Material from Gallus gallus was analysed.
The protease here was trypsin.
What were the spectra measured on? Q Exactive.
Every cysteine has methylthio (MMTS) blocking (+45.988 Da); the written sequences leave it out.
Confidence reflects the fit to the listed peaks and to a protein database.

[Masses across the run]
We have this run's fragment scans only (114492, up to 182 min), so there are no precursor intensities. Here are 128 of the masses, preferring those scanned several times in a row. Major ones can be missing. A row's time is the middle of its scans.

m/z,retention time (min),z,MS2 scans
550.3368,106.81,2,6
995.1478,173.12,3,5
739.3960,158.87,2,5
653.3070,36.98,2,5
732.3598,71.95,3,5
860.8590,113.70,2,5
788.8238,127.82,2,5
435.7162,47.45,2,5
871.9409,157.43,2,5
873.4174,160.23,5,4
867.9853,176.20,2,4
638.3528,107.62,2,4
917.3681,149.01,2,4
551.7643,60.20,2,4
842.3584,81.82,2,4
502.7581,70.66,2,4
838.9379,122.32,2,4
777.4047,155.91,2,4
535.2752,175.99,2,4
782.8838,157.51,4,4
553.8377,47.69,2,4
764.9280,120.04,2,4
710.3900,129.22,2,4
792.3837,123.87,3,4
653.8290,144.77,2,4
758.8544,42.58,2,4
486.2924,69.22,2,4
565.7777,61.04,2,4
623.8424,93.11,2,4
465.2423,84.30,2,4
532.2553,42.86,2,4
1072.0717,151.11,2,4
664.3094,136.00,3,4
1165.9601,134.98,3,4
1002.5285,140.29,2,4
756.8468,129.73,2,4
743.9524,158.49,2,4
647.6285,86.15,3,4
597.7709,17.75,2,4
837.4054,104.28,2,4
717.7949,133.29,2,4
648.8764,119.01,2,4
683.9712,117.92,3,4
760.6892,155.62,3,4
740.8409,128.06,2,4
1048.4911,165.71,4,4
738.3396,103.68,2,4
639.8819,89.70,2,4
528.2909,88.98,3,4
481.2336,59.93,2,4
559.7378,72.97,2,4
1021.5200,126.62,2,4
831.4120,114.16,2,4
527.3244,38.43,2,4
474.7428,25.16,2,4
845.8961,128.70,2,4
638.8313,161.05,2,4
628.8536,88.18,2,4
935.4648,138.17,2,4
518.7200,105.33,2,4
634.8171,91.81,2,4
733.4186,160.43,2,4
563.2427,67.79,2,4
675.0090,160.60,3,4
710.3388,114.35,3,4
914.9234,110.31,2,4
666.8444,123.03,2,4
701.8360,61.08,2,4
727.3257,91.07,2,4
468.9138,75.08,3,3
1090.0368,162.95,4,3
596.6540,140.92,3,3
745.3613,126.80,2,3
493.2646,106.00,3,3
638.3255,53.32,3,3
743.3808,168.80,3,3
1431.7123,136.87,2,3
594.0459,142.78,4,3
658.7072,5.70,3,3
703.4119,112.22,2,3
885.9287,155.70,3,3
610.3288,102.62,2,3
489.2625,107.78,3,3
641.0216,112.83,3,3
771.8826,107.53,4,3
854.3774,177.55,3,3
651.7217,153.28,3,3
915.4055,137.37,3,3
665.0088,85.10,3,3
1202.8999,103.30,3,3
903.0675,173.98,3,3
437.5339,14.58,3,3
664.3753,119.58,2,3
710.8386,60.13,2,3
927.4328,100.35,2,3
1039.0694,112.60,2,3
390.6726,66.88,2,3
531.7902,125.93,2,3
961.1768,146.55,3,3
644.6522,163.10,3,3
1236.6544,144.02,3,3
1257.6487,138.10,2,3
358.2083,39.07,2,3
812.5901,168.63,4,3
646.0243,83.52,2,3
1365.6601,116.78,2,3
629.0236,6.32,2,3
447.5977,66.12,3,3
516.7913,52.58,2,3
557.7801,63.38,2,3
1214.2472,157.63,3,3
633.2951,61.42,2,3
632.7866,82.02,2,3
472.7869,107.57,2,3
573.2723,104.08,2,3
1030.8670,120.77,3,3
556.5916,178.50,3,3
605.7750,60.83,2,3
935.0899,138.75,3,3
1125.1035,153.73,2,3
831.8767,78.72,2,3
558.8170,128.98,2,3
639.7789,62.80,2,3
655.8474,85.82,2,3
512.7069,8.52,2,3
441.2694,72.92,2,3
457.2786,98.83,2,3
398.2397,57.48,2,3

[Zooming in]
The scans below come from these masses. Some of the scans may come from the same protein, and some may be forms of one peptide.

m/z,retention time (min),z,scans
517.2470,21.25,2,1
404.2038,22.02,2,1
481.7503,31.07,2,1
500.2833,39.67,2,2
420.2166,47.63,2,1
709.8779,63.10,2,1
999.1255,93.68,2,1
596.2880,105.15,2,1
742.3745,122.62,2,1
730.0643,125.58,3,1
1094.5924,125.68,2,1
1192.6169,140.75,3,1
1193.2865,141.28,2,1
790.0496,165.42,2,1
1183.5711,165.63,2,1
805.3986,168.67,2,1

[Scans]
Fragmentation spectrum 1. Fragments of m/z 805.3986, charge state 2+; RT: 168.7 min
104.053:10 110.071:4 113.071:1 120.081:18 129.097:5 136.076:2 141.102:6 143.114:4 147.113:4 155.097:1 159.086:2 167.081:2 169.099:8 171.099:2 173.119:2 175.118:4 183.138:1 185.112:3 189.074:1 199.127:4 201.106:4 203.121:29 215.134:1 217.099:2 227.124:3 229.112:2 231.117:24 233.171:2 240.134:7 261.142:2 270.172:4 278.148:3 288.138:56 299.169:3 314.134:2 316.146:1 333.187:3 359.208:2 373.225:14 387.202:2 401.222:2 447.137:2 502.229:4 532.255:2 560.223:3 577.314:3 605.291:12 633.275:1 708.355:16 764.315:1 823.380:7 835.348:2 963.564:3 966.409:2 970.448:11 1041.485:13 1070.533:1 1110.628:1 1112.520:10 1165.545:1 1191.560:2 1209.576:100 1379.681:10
Peak identities:
| m/z | ion |
|---|---|
| 175.118 | y_1 |
| 333.187 | y_3 |
| 577.314 | y_5 |
| 708.355 | y_6 |
| 823.380 | y_7 |
| 970.448 | y_8 |
| 1041.485 | y_9 |
| 1112.520 | y_10 |
| 1209.576 | y_11 |
| 605.291 | y_11^2 |
| 1379.681 | y_13 |
| 231.117 | b_2 |
| 288.138 | b_3 |
| 401.222 | b_4 |
| 1191.560 | y_11-H2O |
| 203.121 | a_2 |
| 373.225 | a_4 |
| 141.102 | int. PA-CO |
| 169.099 | int. PA |
| 240.134 | int. PAA |
| 387.202 | int. PAAF |
| 502.229 | int. PAAFD |
| 104.053 | immonium M |
| 120.081 | immonium F |
First choice: MVGLPAAFDMMLTGR
Posterior probability: 0.99
Competing matches: n/a
Protein: Trifunctional enzyme subunit alpha, mitochondrial (HADHA, A0A8V0YB61)

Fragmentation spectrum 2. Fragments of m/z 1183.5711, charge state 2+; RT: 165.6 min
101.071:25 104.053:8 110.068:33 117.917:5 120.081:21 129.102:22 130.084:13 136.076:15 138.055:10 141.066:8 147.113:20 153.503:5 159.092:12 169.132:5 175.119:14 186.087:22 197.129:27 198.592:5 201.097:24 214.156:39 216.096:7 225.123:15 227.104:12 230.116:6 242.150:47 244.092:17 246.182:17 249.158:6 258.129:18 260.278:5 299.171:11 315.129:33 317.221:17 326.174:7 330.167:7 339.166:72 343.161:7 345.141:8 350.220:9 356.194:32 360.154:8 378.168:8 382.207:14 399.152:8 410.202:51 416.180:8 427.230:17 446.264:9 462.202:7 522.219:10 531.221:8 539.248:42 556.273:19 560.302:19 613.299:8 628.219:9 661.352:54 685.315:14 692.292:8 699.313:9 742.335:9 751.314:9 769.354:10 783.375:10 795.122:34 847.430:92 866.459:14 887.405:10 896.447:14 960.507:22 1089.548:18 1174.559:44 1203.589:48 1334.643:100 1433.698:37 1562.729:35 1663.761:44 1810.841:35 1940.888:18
Peak identities:
| m/z | ion |
|---|---|
| 147.113 | y_1 |
| 246.182 | y_2 |
| 317.221 | y_3 |
| 446.264 | y_4 |
| 560.302 | y_5 |
| 661.352 | y_6 |
| 847.430 | y_7 |
| 960.507 | y_8 |
| 1089.548 | y_9 |
| 1203.589 | y_10 |
| 1334.643 | y_11 |
| 1433.698 | y_12 |
| 1562.729 | y_13 |
| 1810.841 | y_15 |
| 242.150 | b_2 |
| 356.194 | b_3 |
| 427.230 | b_4 |
| 556.273 | b_5 |
| 129.102 | y_1-H2O |
| 130.084 | y_1-NH3 |
| 225.123 | b_2-NH3 |
| 339.166 | b_3-NH3 |
| 410.202 | b_4-NH3 |
| 539.248 | b_5-NH3 |
| 101.071 | a_1 |
| 214.156 | a_2 |
| 1174.559 | prec-H2O^2 |
| 186.087 | int. NA |
| 216.096 | int. TN |
| 244.092 | int. NE |
| 299.171 | int. LNA |
| 315.129 | int. NAE |
| 330.167 | int. TEV |
| 345.141 | int. TNE |
| 360.154 | int. EFT-H2O |
| 378.168 | int. EFT |
| 416.180 | int. TNEA |
| 462.202 | int. NAEF |
| 531.221 | int. WTNE |
| 104.053 | immonium M |
| 120.081 | immonium F |
| 159.092 | immonium W |
First choice: QLNAEFTEVMNEIWTNEAVK
Posterior probability: 0.99
Competing matches: n/a
Protein: Trifunctional enzyme subunit alpha, mitochondrial (HADHA, A0A8V0YB61)

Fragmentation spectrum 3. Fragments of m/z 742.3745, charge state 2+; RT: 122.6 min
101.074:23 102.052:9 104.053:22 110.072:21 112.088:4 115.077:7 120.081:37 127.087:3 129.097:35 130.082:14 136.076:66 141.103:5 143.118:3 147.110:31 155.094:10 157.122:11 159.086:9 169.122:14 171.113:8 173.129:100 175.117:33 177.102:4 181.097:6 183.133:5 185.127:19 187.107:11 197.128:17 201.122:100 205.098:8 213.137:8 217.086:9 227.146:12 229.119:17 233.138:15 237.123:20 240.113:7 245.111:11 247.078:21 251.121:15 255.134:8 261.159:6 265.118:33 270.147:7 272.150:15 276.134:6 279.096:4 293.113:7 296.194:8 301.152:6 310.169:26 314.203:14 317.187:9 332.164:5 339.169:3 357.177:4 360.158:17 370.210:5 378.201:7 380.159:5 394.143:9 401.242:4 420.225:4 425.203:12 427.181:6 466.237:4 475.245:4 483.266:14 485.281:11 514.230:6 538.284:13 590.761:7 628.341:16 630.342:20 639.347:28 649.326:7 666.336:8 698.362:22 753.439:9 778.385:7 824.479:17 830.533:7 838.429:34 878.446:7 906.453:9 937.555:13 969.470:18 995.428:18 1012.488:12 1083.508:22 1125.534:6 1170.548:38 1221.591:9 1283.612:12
Peak identities:
| m/z | ion |
|---|---|
| 147.110 | y_1 |
| 310.169 | y_2 |
| 425.203 | y_3 |
| 538.284 | y_4 |
| 666.336 | y_5 |
| 838.429 | y_7 |
| 969.470 | y_8 |
| 1083.508 | y_9 |
| 1170.548 | y_10 |
| 1283.612 | y_11 |
| 201.122 | b_2 |
| 314.203 | b_3 |
| 401.242 | b_4 |
| 649.326 | y_5-NH3 |
| 296.194 | b_3-H2O |
| 173.129 | a_2 |
| 301.152 | int. TAQ |
| 357.177 | int. QLD |
| 104.053 | immonium M |
| 136.076 | immonium Y |
First choice: SILSNMTAQLDYK
Posterior probability: 0.99
Competing matches: n/a
Protein: Trifunctional enzyme subunit alpha, mitochondrial (HADHA, A0A8V0YB61)

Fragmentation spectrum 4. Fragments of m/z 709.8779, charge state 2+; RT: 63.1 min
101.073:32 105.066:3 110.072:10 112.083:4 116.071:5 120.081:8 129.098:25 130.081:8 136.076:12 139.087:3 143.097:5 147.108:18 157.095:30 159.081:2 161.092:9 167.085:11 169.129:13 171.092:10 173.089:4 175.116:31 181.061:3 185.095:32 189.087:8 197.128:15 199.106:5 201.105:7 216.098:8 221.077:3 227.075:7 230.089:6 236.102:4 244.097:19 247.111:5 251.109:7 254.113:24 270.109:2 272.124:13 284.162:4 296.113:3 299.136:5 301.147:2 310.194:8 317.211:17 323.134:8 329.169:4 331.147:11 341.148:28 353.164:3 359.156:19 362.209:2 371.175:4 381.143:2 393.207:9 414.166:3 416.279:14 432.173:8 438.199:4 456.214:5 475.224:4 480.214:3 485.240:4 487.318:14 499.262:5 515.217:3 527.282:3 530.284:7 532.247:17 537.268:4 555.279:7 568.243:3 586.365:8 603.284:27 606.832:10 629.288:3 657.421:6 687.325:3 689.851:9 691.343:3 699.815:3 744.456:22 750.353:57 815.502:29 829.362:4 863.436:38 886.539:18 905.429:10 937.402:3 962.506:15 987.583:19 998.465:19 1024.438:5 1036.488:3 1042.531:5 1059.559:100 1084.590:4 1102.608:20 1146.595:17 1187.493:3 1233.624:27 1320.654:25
Peak identities:
| m/z | ion |
|---|---|
| 416.279 | y_4 |
| 487.318 | y_5 |
| 657.421 | y_7 |
| 744.456 | y_8 |
| 815.502 | y_9 |
| 886.539 | y_10 |
| 987.583 | y_11 |
| 1102.608 | y_12 |
| 189.087 | b_2 |
| 432.173 | b_4 |
| 1084.590 | y_12-H2O |
| 606.832 | y_13-H2O^2 |
| 299.136 | b_3-H2O |
| 414.166 | b_4-H2O |
| 515.217 | b_5-H2O |
| 161.092 | a_2 |
First choice: TSQDTAASAVAVGLK
Posterior probability: 0.99
Competing matches: n/a
Protein: Trifunctional enzyme subunit alpha, mitochondrial (HADHA, A0A8V0YB61)

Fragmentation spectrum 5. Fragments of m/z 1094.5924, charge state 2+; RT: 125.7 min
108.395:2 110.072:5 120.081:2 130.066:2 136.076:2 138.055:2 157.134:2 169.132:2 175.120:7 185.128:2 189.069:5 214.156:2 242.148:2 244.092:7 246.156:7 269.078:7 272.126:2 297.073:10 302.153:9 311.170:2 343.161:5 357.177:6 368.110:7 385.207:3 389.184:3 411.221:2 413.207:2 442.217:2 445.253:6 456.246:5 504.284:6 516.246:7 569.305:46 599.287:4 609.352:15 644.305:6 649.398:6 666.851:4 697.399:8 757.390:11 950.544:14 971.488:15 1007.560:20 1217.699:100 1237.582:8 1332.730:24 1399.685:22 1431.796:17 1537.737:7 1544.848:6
Peak identities:
| m/z | ion |
|---|---|
| 175.120 | y_1 |
| 246.156 | y_2 |
| 569.305 | y_5 |
| 697.399 | y_6 |
| 950.544 | y_9 |
| 1007.560 | y_10 |
| 504.284 | y_10^2 |
| 1217.699 | y_12 |
| 609.352 | y_12^2 |
| 1332.730 | y_13 |
| 1431.796 | y_14 |
| 189.069 | b_2 |
| 302.153 | b_3 |
| 516.246 | b_5 |
| 644.305 | b_6 |
| 757.390 | b_7 |
| 971.488 | b_9 |
| 214.156 | int. QL-CO |
| 242.148 | int. QL |
| 244.092 | int. DQ |
| 311.170 | int. GPGV |
| 343.161 | int. VDQ |
| 357.177 | int. DQL |
| 385.207 | int. GLVD |
| 456.246 | int. LVDQ |
First choice: MGLVDQLVDPLGPGVKPPEAR
Posterior probability: 0.99
Competing matches: n/a
Protein: Trifunctional enzyme subunit alpha, mitochondrial (HADHA, A0A8V0YB61)

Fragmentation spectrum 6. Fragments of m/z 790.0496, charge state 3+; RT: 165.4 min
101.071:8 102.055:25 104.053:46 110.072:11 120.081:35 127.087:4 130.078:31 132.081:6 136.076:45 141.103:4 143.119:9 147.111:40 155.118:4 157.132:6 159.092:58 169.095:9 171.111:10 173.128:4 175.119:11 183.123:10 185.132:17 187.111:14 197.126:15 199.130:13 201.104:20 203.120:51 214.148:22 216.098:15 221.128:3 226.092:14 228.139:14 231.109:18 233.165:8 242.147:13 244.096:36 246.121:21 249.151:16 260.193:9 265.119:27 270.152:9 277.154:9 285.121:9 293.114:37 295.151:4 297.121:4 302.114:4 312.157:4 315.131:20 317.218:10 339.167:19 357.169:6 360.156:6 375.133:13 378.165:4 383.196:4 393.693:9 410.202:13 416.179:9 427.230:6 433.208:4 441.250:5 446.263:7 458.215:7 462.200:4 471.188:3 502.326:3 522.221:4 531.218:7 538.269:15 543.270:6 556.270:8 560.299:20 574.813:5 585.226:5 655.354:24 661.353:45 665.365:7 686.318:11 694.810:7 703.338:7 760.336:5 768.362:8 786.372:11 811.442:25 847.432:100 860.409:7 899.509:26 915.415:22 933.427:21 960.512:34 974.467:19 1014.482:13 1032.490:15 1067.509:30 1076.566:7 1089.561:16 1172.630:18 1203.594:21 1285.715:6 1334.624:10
Peak identities:
| m/z | ion |
|---|---|
| 147.111 | y_1 |
| 317.218 | y_3 |
| 446.263 | y_4 |
| 560.299 | y_5 |
| 661.353 | y_6 |
| 847.432 | y_7 |
| 960.512 | y_8 |
| 1089.561 | y_9 |
| 1203.594 | y_10 |
| 1334.624 | y_11 |
| 242.147 | b_2 |
| 427.230 | b_4 |
| 556.270 | b_5 |
| 703.338 | b_6 |
| 933.427 | b_8 |
| 1032.490 | b_9 |
| 543.270 | y_5-NH3 |
| 339.167 | b_3-NH3 |
| 410.202 | b_4-NH3 |
| 538.269 | b_5-H2O |
| 686.318 | b_6-NH3 |
| 786.372 | b_7-H2O |
| 915.415 | b_8-H2O |
| 1014.482 | b_9-H2O |
| 101.071 | a_1 |
| 171.111 | int. AV |
| 216.098 | int. TN |
| 315.131 | int. NAE |
| 360.156 | int. EVM |
| 375.133 | int. MNE |
| 378.165 | int. EFT |
| 416.179 | int. TNEA |
| 531.218 | int. WTNE |
| 102.055 | immonium E |
| 104.053 | immonium M |
| 120.081 | immonium F |
| 159.092 | immonium W |
First choice: QLNAEFTEVMNEIWTNEAVK via the M+2 peak
Posterior probability: 0.99
Competing matches: n/a
Protein: Trifunctional enzyme subunit alpha, mitochondrial (HADHA, A0A8V0YB61)

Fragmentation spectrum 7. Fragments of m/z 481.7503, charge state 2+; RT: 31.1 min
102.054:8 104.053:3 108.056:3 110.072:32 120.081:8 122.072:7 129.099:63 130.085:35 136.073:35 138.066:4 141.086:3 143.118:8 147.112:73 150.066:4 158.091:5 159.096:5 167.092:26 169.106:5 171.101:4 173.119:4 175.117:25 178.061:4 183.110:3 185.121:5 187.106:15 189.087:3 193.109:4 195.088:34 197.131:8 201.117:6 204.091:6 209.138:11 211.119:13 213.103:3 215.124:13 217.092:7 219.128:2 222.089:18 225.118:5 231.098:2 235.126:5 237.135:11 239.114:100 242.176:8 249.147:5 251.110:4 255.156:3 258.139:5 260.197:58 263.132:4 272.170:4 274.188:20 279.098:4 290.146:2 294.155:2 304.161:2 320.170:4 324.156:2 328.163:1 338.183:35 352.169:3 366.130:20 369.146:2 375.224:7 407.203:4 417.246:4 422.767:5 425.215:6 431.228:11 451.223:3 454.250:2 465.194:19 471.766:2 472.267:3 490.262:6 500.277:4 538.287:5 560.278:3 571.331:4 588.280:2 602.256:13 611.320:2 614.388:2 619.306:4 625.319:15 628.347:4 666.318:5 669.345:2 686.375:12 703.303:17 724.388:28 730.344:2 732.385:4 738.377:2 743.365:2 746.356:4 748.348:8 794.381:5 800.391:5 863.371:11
Peak identities:
| m/z | ion |
|---|---|
| 147.112 | y_1 |
| 260.197 | y_2 |
| 375.224 | y_3 |
| 538.287 | y_4 |
| 625.319 | y_5 |
| 724.388 | y_6 |
| 431.228 | y_7^2 |
| 239.114 | b_2 |
| 338.183 | b_3 |
| 425.215 | b_4 |
| 588.280 | b_5 |
| 703.303 | b_6 |
| 130.085 | y_1-NH3 |
| 304.161 | y_5-H2O^2 |
| 320.170 | b_3-H2O |
| 407.203 | b_4-H2O |
| 211.119 | a_2 |
| 187.106 | int. VS |
| 209.138 | int. HV-CO |
| 237.135 | int. HV |
| 279.098 | int. YD |
| 366.130 | int. SYD |
| 110.072 | immonium H |
| 136.073 | immonium Y |
First choice: THVSYDIK
Posterior probability: 0.99
Competing matches: n/a
Protein: Trifunctional enzyme subunit alpha, mitochondrial (HADHA, A0A8V0YB61)

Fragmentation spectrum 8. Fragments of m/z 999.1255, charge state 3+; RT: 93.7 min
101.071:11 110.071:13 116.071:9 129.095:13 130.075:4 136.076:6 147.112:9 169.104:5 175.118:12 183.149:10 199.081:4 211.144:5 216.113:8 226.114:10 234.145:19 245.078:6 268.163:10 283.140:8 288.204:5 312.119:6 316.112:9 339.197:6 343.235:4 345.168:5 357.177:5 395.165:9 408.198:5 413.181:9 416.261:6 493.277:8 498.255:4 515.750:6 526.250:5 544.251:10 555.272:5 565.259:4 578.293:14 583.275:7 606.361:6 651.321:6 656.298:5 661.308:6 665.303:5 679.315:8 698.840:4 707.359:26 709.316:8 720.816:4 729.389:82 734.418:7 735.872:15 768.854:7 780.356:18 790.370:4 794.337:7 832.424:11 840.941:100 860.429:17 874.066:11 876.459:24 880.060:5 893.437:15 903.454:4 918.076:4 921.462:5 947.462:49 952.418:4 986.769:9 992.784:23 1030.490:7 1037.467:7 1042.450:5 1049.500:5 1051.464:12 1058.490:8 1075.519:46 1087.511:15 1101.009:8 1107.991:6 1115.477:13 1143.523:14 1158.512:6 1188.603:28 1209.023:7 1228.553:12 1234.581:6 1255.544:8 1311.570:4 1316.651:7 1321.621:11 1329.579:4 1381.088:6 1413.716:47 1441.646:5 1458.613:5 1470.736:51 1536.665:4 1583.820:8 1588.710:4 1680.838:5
Peak identities:
| m/z | ion |
|---|---|
| 147.112 | y_1 |
| 234.145 | y_2 |
| 709.316 | y_6 |
| 780.356 | y_7 |
| 893.437 | y_8 |
| 1030.490 | y_9 |
| 515.750 | y_9^2 |
| 1087.511 | y_10 |
| 544.251 | y_10^2 |
| 1234.581 | y_11 |
| 1321.621 | y_12 |
| 661.308 | y_12^2 |
| 768.854 | y_14^2 |
| 1101.009 | y_20^2 |
| 1158.512 | y_21^2 |
| 1255.544 | y_23^2 |
| 357.177 | b_4 |
| 679.315 | b_7 |
| 794.337 | b_8 |
| 952.418 | b_10 |
| 1115.477 | b_11 |
| 1228.553 | b_12 |
| 1329.579 | b_13 |
| 665.303 | b_13^2 |
| 1458.613 | b_14 |
| 1051.464 | b_20^2 |
| 1107.991 | b_21^2 |
| 1143.523 | b_22^2 |
| 1209.023 | b_23^2 |
| 1381.088 | b_26^2 |
| 345.168 | y_3-H2O |
| 1311.570 | b_13-H2O |
| 656.298 | b_13-H2O^2 |
| 1441.646 | b_14-NH3 |
| 720.816 | b_14-H2O^2 |
| 1042.450 | b_20-H2O^2 |
| 101.071 | a_2 |
| 651.321 | a_7 |
| 992.784 | prec-H2O^3 |
| 110.071 | immonium H |
| 136.076 | immonium Y |
First choice: AGLDQGHDTGYLTESQSFGHLAMTNESK via the M+1 peak
Posterior probability: 0.99
Competing matches: n/a
Protein: Trifunctional enzyme subunit alpha, mitochondrial (HADHA, A0A8V0YB61)

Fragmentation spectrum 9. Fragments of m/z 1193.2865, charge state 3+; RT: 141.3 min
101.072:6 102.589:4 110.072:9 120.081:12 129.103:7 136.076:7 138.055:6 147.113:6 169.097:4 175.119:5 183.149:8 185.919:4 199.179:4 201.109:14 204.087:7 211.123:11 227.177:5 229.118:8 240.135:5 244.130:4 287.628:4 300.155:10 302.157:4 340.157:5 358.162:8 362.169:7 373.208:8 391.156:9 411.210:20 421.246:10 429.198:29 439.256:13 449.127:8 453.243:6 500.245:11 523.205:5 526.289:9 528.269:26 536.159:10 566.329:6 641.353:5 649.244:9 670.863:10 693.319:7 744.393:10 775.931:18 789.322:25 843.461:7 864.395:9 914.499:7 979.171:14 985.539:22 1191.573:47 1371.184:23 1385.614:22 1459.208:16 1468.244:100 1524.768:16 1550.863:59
Peak identities:
| m/z | ion |
|---|---|
| 147.113 | y_1 |
| 373.208 | y_3 |
| 744.393 | y_6 |
| 843.461 | y_7 |
| 914.499 | y_8 |
| 985.539 | y_9 |
| 670.863 | y_12^2 |
| 1550.863 | y_14 |
| 775.931 | y_14^2 |
| 1371.184 | y_25^2 |
| 1468.244 | y_27^2 |
| 1524.768 | y_28^2 |
| 229.118 | b_2 |
| 358.162 | b_3 |
| 429.198 | b_4 |
| 528.269 | b_5 |
| 641.353 | b_6 |
| 129.103 | y_1-H2O |
| 340.157 | b_3-H2O |
| 300.155 | int. VEA |
| 453.243 | int. PINQ |
| 566.329 | int. PINQI |
| 101.072 | immonium Q |
| 110.072 | immonium H |
| 120.081 | immonium F |
First choice: EVEAVIPPHCIFASNTSALPINQIAAVSQRPEK via the M+2 peak
Posterior probability: 0.90
Competing matches: n/a
Protein: Trifunctional enzyme subunit alpha, mitochondrial (HADHA, A0A8V0YB61)

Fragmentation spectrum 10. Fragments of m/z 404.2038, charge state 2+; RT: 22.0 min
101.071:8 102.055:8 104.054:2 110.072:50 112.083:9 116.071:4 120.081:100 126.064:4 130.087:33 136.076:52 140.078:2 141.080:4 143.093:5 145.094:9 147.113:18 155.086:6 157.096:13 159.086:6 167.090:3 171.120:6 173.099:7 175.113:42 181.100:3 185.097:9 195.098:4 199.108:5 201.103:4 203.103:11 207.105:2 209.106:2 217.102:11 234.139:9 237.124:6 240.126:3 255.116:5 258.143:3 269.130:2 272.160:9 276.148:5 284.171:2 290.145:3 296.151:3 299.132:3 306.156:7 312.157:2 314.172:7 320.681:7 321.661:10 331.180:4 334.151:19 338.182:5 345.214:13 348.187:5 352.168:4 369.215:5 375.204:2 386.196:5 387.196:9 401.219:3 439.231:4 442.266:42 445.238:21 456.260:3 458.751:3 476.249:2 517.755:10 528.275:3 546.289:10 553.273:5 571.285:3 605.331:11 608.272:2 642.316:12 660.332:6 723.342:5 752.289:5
Peak identities:
| m/z | ion |
|---|---|
| 147.113 | y_1 |
| 348.187 | y_3 |
| 445.238 | y_4 |
| 546.289 | y_5 |
| 660.332 | y_6 |
| 130.087 | y_1-NH3 |
| 528.275 | y_5-H2O |
| 642.316 | y_6-H2O |
| 321.661 | y_6-H2O^2 |
| 120.081 | immonium F |
First choice: FNTPNSK
Posterior probability: 0.98
Competing matches: n/a
Protein: Trifunctional enzyme subunit alpha, mitochondrial (HADHA, A0A8V0YB61)

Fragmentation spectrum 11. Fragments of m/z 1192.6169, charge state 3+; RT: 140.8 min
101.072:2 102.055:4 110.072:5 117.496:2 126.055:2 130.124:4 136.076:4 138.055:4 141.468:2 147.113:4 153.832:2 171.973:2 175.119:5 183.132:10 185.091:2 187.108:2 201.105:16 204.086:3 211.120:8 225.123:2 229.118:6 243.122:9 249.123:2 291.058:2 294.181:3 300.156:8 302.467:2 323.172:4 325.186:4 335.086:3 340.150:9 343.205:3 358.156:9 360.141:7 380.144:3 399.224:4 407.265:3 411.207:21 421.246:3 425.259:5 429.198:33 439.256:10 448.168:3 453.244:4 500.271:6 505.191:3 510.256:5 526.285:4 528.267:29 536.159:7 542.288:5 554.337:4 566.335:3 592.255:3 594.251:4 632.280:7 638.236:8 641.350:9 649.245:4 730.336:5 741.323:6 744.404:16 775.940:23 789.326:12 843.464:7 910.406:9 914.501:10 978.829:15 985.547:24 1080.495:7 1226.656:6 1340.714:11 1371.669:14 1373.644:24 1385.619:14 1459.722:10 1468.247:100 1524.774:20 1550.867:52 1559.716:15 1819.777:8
Peak identities:
| m/z | ion |
|---|---|
| 147.113 | y_1 |
| 187.108 | y_3^2 |
| 744.404 | y_6 |
| 843.464 | y_7 |
| 914.501 | y_8 |
| 985.547 | y_9 |
| 1340.714 | y_12 |
| 1550.867 | y_14 |
| 775.940 | y_14^2 |
| 1468.247 | y_27^2 |
| 1524.774 | y_28^2 |
| 229.118 | b_2 |
| 358.156 | b_3 |
| 429.198 | b_4 |
| 528.267 | b_5 |
| 641.350 | b_6 |
| 1459.722 | y_27-NH3^2 |
| 340.150 | b_3-H2O |
| 510.256 | b_5-H2O |
| 102.055 | a_1 |
| 500.271 | a_5 |
| 300.156 | int. VEA |
| 325.186 | int. PIN |
| 399.224 | int. VEAV |
| 407.265 | int. VIPP |
| 453.244 | int. PINQ |
| 594.251 | int. PPHCI |
| 741.323 | int. PPHCIF |
| 101.072 | immonium Q |
| 110.072 | immonium H |
First choice: EVEAVIPPHCIFASNTSALPINQIAAVSQRPEK
Posterior probability: 0.90
Competing matches: n/a
Protein: Trifunctional enzyme subunit alpha, mitochondrial (HADHA, A0A8V0YB61)

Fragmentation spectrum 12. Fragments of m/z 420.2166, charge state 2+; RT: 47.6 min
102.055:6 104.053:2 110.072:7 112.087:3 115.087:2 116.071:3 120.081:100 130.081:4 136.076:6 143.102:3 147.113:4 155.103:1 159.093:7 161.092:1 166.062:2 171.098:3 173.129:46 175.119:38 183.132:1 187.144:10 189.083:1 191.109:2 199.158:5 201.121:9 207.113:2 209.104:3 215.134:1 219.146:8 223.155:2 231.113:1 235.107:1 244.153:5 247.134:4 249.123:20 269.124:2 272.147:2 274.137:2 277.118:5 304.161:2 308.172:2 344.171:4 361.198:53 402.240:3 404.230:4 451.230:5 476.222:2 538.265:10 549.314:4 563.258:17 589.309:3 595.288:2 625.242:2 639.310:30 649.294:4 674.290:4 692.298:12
Peak identities:
| m/z | ion |
|---|---|
| 175.119 | y_1 |
| 304.161 | y_2 |
| 451.230 | y_3 |
| 538.265 | y_4 |
| 639.310 | y_5 |
| 201.121 | b_2 |
| 173.129 | a_2 |
| 207.113 | int. SF-CO |
| 235.107 | int. SF |
| 249.123 | int. FE-CO |
| 277.118 | int. FE |
| 102.055 | immonium E |
| 112.087 | immonium R-NH3 |
| 120.081 | immonium F |
First choice: SLTSFER
Posterior probability: 0.98
Competing matches: n/a
Protein: Trifunctional enzyme subunit alpha, mitochondrial (HADHA, A0A8V0YB61)

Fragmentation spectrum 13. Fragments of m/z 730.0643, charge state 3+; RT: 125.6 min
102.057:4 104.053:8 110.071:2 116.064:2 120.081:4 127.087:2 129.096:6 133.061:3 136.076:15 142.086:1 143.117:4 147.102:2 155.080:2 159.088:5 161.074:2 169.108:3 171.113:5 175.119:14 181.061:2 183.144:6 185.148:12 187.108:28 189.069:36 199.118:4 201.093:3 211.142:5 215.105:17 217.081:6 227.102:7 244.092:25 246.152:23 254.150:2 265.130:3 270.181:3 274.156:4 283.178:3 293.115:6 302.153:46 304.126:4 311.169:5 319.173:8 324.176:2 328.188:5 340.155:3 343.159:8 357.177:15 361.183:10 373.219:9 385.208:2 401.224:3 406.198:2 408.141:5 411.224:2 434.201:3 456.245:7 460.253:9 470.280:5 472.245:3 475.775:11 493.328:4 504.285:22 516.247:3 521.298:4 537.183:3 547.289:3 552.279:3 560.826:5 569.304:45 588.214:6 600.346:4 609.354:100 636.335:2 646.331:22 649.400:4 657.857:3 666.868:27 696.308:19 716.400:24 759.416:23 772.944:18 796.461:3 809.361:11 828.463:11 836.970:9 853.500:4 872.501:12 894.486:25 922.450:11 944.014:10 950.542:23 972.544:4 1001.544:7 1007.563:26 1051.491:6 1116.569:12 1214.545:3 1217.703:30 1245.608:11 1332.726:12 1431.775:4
The same neutral mass as scan 5, in a different charge state and at about the same time. Shared peaks include that scan's y_1, y_5, y_9, y_10, y_10^2, y_12, y_12^2 and y_13.
Peak identities:
| m/z | ion |
|---|---|
| 175.119 | y_1 |
| 569.304 | y_5 |
| 796.461 | y_7 |
| 950.542 | y_9 |
| 475.775 | y_9^2 |
| 1007.563 | y_10 |
| 504.285 | y_10^2 |
| 560.826 | y_11^2 |
| 1217.703 | y_12 |
| 609.354 | y_12^2 |
| 1332.726 | y_13 |
| 666.868 | y_13^2 |
| 716.400 | y_14^2 |
| 772.944 | y_15^2 |
| 836.970 | y_16^2 |
| 894.486 | y_17^2 |
| 944.014 | y_18^2 |
| 189.069 | b_2 |
| 302.153 | b_3 |
| 401.224 | b_4 |
| 516.247 | b_5 |
| 552.279 | y_5-NH3 |
| 600.346 | y_12-H2O^2 |
| 657.857 | y_13-H2O^2 |
| 828.463 | y_16-NH3^2 |
| 161.074 | a_2 |
| 274.156 | a_3 |
| 127.087 | int. GP-CO |
| 143.117 | int. GL-CO |
| 155.080 | int. GP |
| 171.113 | int. GL |
| 211.142 | int. PL |
| 227.102 | int. PE |
| 244.092 | int. DQ |
| 254.150 | int. PGV |
| 270.181 | int. GLV |
| 311.169 | int. GPGV |
| 328.188 | int. LVD |
| 343.159 | int. VDQ |
| 357.177 | int. DQL |
| 385.208 | int. GLVD |
| 456.245 | int. LVDQ |
| 102.057 | immonium E |
| 104.053 | immonium M |
First choice: MGLVDQLVDPLGPGVKPPEAR
Posterior probability: 0.99
Competing matches: n/a
Protein: Trifunctional enzyme subunit alpha, mitochondrial (HADHA, A0A8V0YB61)
Looks chimeric with: DVEDEILWVGER (2+), giving b_2 215.105, y_3 361.183, y_4 460.253, b_5 588.214, y_5 646.331, y_6 759.416, y_7 872.501, y_8 1001.544, y_9 1116.569, y_10 1245.608

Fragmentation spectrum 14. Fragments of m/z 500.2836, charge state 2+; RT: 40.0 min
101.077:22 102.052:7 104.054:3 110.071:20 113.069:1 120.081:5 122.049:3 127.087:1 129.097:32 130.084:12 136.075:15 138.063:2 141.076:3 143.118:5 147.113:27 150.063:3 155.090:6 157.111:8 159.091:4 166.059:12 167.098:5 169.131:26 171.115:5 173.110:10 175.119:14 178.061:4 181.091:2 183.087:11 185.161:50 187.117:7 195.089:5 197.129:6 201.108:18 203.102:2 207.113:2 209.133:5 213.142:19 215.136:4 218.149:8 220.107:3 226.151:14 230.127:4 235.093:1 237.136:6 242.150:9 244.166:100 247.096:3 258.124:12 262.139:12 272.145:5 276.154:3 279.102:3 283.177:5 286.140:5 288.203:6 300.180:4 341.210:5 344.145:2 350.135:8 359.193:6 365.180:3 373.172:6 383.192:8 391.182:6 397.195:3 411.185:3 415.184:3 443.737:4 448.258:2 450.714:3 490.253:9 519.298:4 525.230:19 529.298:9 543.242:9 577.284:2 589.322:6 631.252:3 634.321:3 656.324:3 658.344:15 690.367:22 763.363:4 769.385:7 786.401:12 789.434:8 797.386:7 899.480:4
Peak identities:
| m/z | ion |
|---|---|
| 147.113 | y_1 |
| 244.166 | y_2 |
| 359.193 | y_3 |
| 529.298 | y_5 |
| 658.344 | y_6 |
| 786.401 | y_7 |
| 899.480 | y_8 |
| 130.084 | y_1-NH3 |
| 185.161 | a_2 |
| 286.140 | int. GID |
| 383.192 | int. GIDP |
| 415.184 | int. EGID |
First choice: VLQEGIDPK via the M+1 peak
Posterior probability: 0.99
Competing matches: n/a
Protein: Trifunctional enzyme subunit alpha, mitochondrial (HADHA, A0A8V0YB61)

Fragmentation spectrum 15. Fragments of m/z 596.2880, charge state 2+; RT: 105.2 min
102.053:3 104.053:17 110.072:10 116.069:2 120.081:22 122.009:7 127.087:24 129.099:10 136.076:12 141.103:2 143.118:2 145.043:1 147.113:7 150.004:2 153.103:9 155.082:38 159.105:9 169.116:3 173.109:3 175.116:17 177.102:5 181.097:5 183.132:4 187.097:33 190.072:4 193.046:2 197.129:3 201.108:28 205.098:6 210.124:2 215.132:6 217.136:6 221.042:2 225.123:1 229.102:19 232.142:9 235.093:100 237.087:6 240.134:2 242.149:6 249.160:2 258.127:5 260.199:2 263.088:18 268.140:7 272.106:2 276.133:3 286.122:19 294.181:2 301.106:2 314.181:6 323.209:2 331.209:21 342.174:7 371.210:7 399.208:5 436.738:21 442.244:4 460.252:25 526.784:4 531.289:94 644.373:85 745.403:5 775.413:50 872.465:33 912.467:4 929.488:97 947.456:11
Peak identities:
| m/z | ion |
|---|---|
| 175.116 | y_1 |
| 232.142 | y_2 |
| 331.209 | y_3 |
| 460.252 | y_4 |
| 531.289 | y_5 |
| 644.373 | y_6 |
| 775.413 | y_7 |
| 872.465 | y_8 |
| 436.738 | y_8^2 |
| 929.488 | y_9 |
| 263.088 | b_2 |
| 314.181 | y_3-NH3 |
| 442.244 | y_4-H2O |
| 912.467 | y_9-NH3 |
| 122.009 | a_1 |
| 235.093 | a_2 |
| 127.087 | int. GP-CO |
| 155.082 | int. GP |
| 229.102 | int. PM |
| 286.122 | int. GPM |
| 399.208 | int. LGPM |
| 104.053 | immonium M |
First choice: CLGPMLAEVGR
Posterior probability: 0.99
Competing matches: n/a
Protein: Trifunctional enzyme subunit alpha, mitochondrial (HADHA, A0A8V0YB61)

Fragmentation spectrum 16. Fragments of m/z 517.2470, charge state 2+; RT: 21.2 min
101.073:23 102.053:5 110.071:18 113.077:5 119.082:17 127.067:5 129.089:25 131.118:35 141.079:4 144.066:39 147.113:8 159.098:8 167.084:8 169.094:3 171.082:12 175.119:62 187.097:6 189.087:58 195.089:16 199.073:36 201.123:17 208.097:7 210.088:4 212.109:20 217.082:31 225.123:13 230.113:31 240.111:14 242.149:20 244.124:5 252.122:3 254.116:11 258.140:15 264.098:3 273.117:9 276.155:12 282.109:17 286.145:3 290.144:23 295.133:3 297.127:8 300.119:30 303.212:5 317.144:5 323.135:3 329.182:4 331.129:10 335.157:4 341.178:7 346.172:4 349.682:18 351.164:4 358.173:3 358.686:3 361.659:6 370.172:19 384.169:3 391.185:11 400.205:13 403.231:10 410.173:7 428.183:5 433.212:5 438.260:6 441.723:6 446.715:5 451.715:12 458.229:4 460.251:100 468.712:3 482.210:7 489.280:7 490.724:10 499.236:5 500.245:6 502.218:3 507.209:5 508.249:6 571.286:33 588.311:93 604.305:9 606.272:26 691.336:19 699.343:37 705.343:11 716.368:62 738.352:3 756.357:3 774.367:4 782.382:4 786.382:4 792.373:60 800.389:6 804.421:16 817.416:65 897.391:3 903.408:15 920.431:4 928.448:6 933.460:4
Peak identities:
| m/z | ion |
|---|---|
| 175.119 | y_1 |
| 290.144 | y_2 |
| 403.231 | y_3 |
| 460.251 | y_4 |
| 588.311 | y_5 |
| 716.368 | y_6 |
| 358.686 | y_6^2 |
| 817.416 | y_7 |
| 217.082 | b_2 |
| 273.117 | y_2-NH3 |
| 571.286 | y_5-NH3 |
| 286.145 | y_5-NH3^2 |
| 699.343 | y_6-NH3 |
| 349.682 | y_6-H2O^2 |
| 800.389 | y_7-NH3 |
| 400.205 | y_7-H2O^2 |
| 199.073 | b_2-H2O |
| 300.119 | b_3-H2O |
| 428.183 | b_4-H2O |
| 189.087 | a_2 |
| 508.249 | prec-H2O^2 |
| 230.113 | int. TQ |
| 358.173 | int. TQQ |
First choice: DTTQQGLDR
Posterior probability: 0.99
Competing matches: n/a
Protein: Trifunctional enzyme subunit alpha, mitochondrial (HADHA, A0A8V0YB61)

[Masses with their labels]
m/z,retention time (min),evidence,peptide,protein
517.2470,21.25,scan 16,DTTQQGLDR,HADHA
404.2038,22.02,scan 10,FNTPNSK,HADHA
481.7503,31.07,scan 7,THVSYDIK,HADHA
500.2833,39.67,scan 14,VLQEGIDPK via the M+1 peak,HADHA
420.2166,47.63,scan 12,SLTSFER,HADHA
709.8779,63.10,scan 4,TSQDTAASAVAVGLK,HADHA
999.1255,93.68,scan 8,AGLDQGHDTGYLTESQSFGHLAMTNESK via the M+1 peak,HADHA
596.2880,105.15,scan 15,CLGPMLAEVGR,HADHA
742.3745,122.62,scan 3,SILSNMTAQLDYK,HADHA
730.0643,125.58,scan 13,MGLVDQLVDPLGPGVKPPEAR,HADHA
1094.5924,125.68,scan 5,MGLVDQLVDPLGPGVKPPEAR,HADHA
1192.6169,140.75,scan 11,EVEAVIPPHCIFASNTSALPINQIAAVSQRPEK,HADHA
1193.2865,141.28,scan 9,EVEAVIPPHCIFASNTSALPINQIAAVSQRPEK via the M+2 peak,HADHA
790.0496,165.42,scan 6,QLNAEFTEVMNEIWTNEAVK via the M+2 peak,HADHA
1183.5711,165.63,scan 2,QLNAEFTEVMNEIWTNEAVK,HADHA
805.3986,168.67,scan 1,MVGLPAAFDMMLTGR,HADHA

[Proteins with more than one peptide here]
- Scans 1, 2, 3, 4, 5, 6, 7, 8, 9, 10, 11, 12, 13, 14, 15 and 16: 13 peptides of Trifunctional enzyme subunit alpha, mitochondrial (HADHA, A0A8V0YB61). These scans cover residues 72-79, 87-93, 100-119, 224-238, 248-268, 343-370, 424-432, 449-455, 457-469, 494-526, 550-564 and 583-602 of its 796 residues.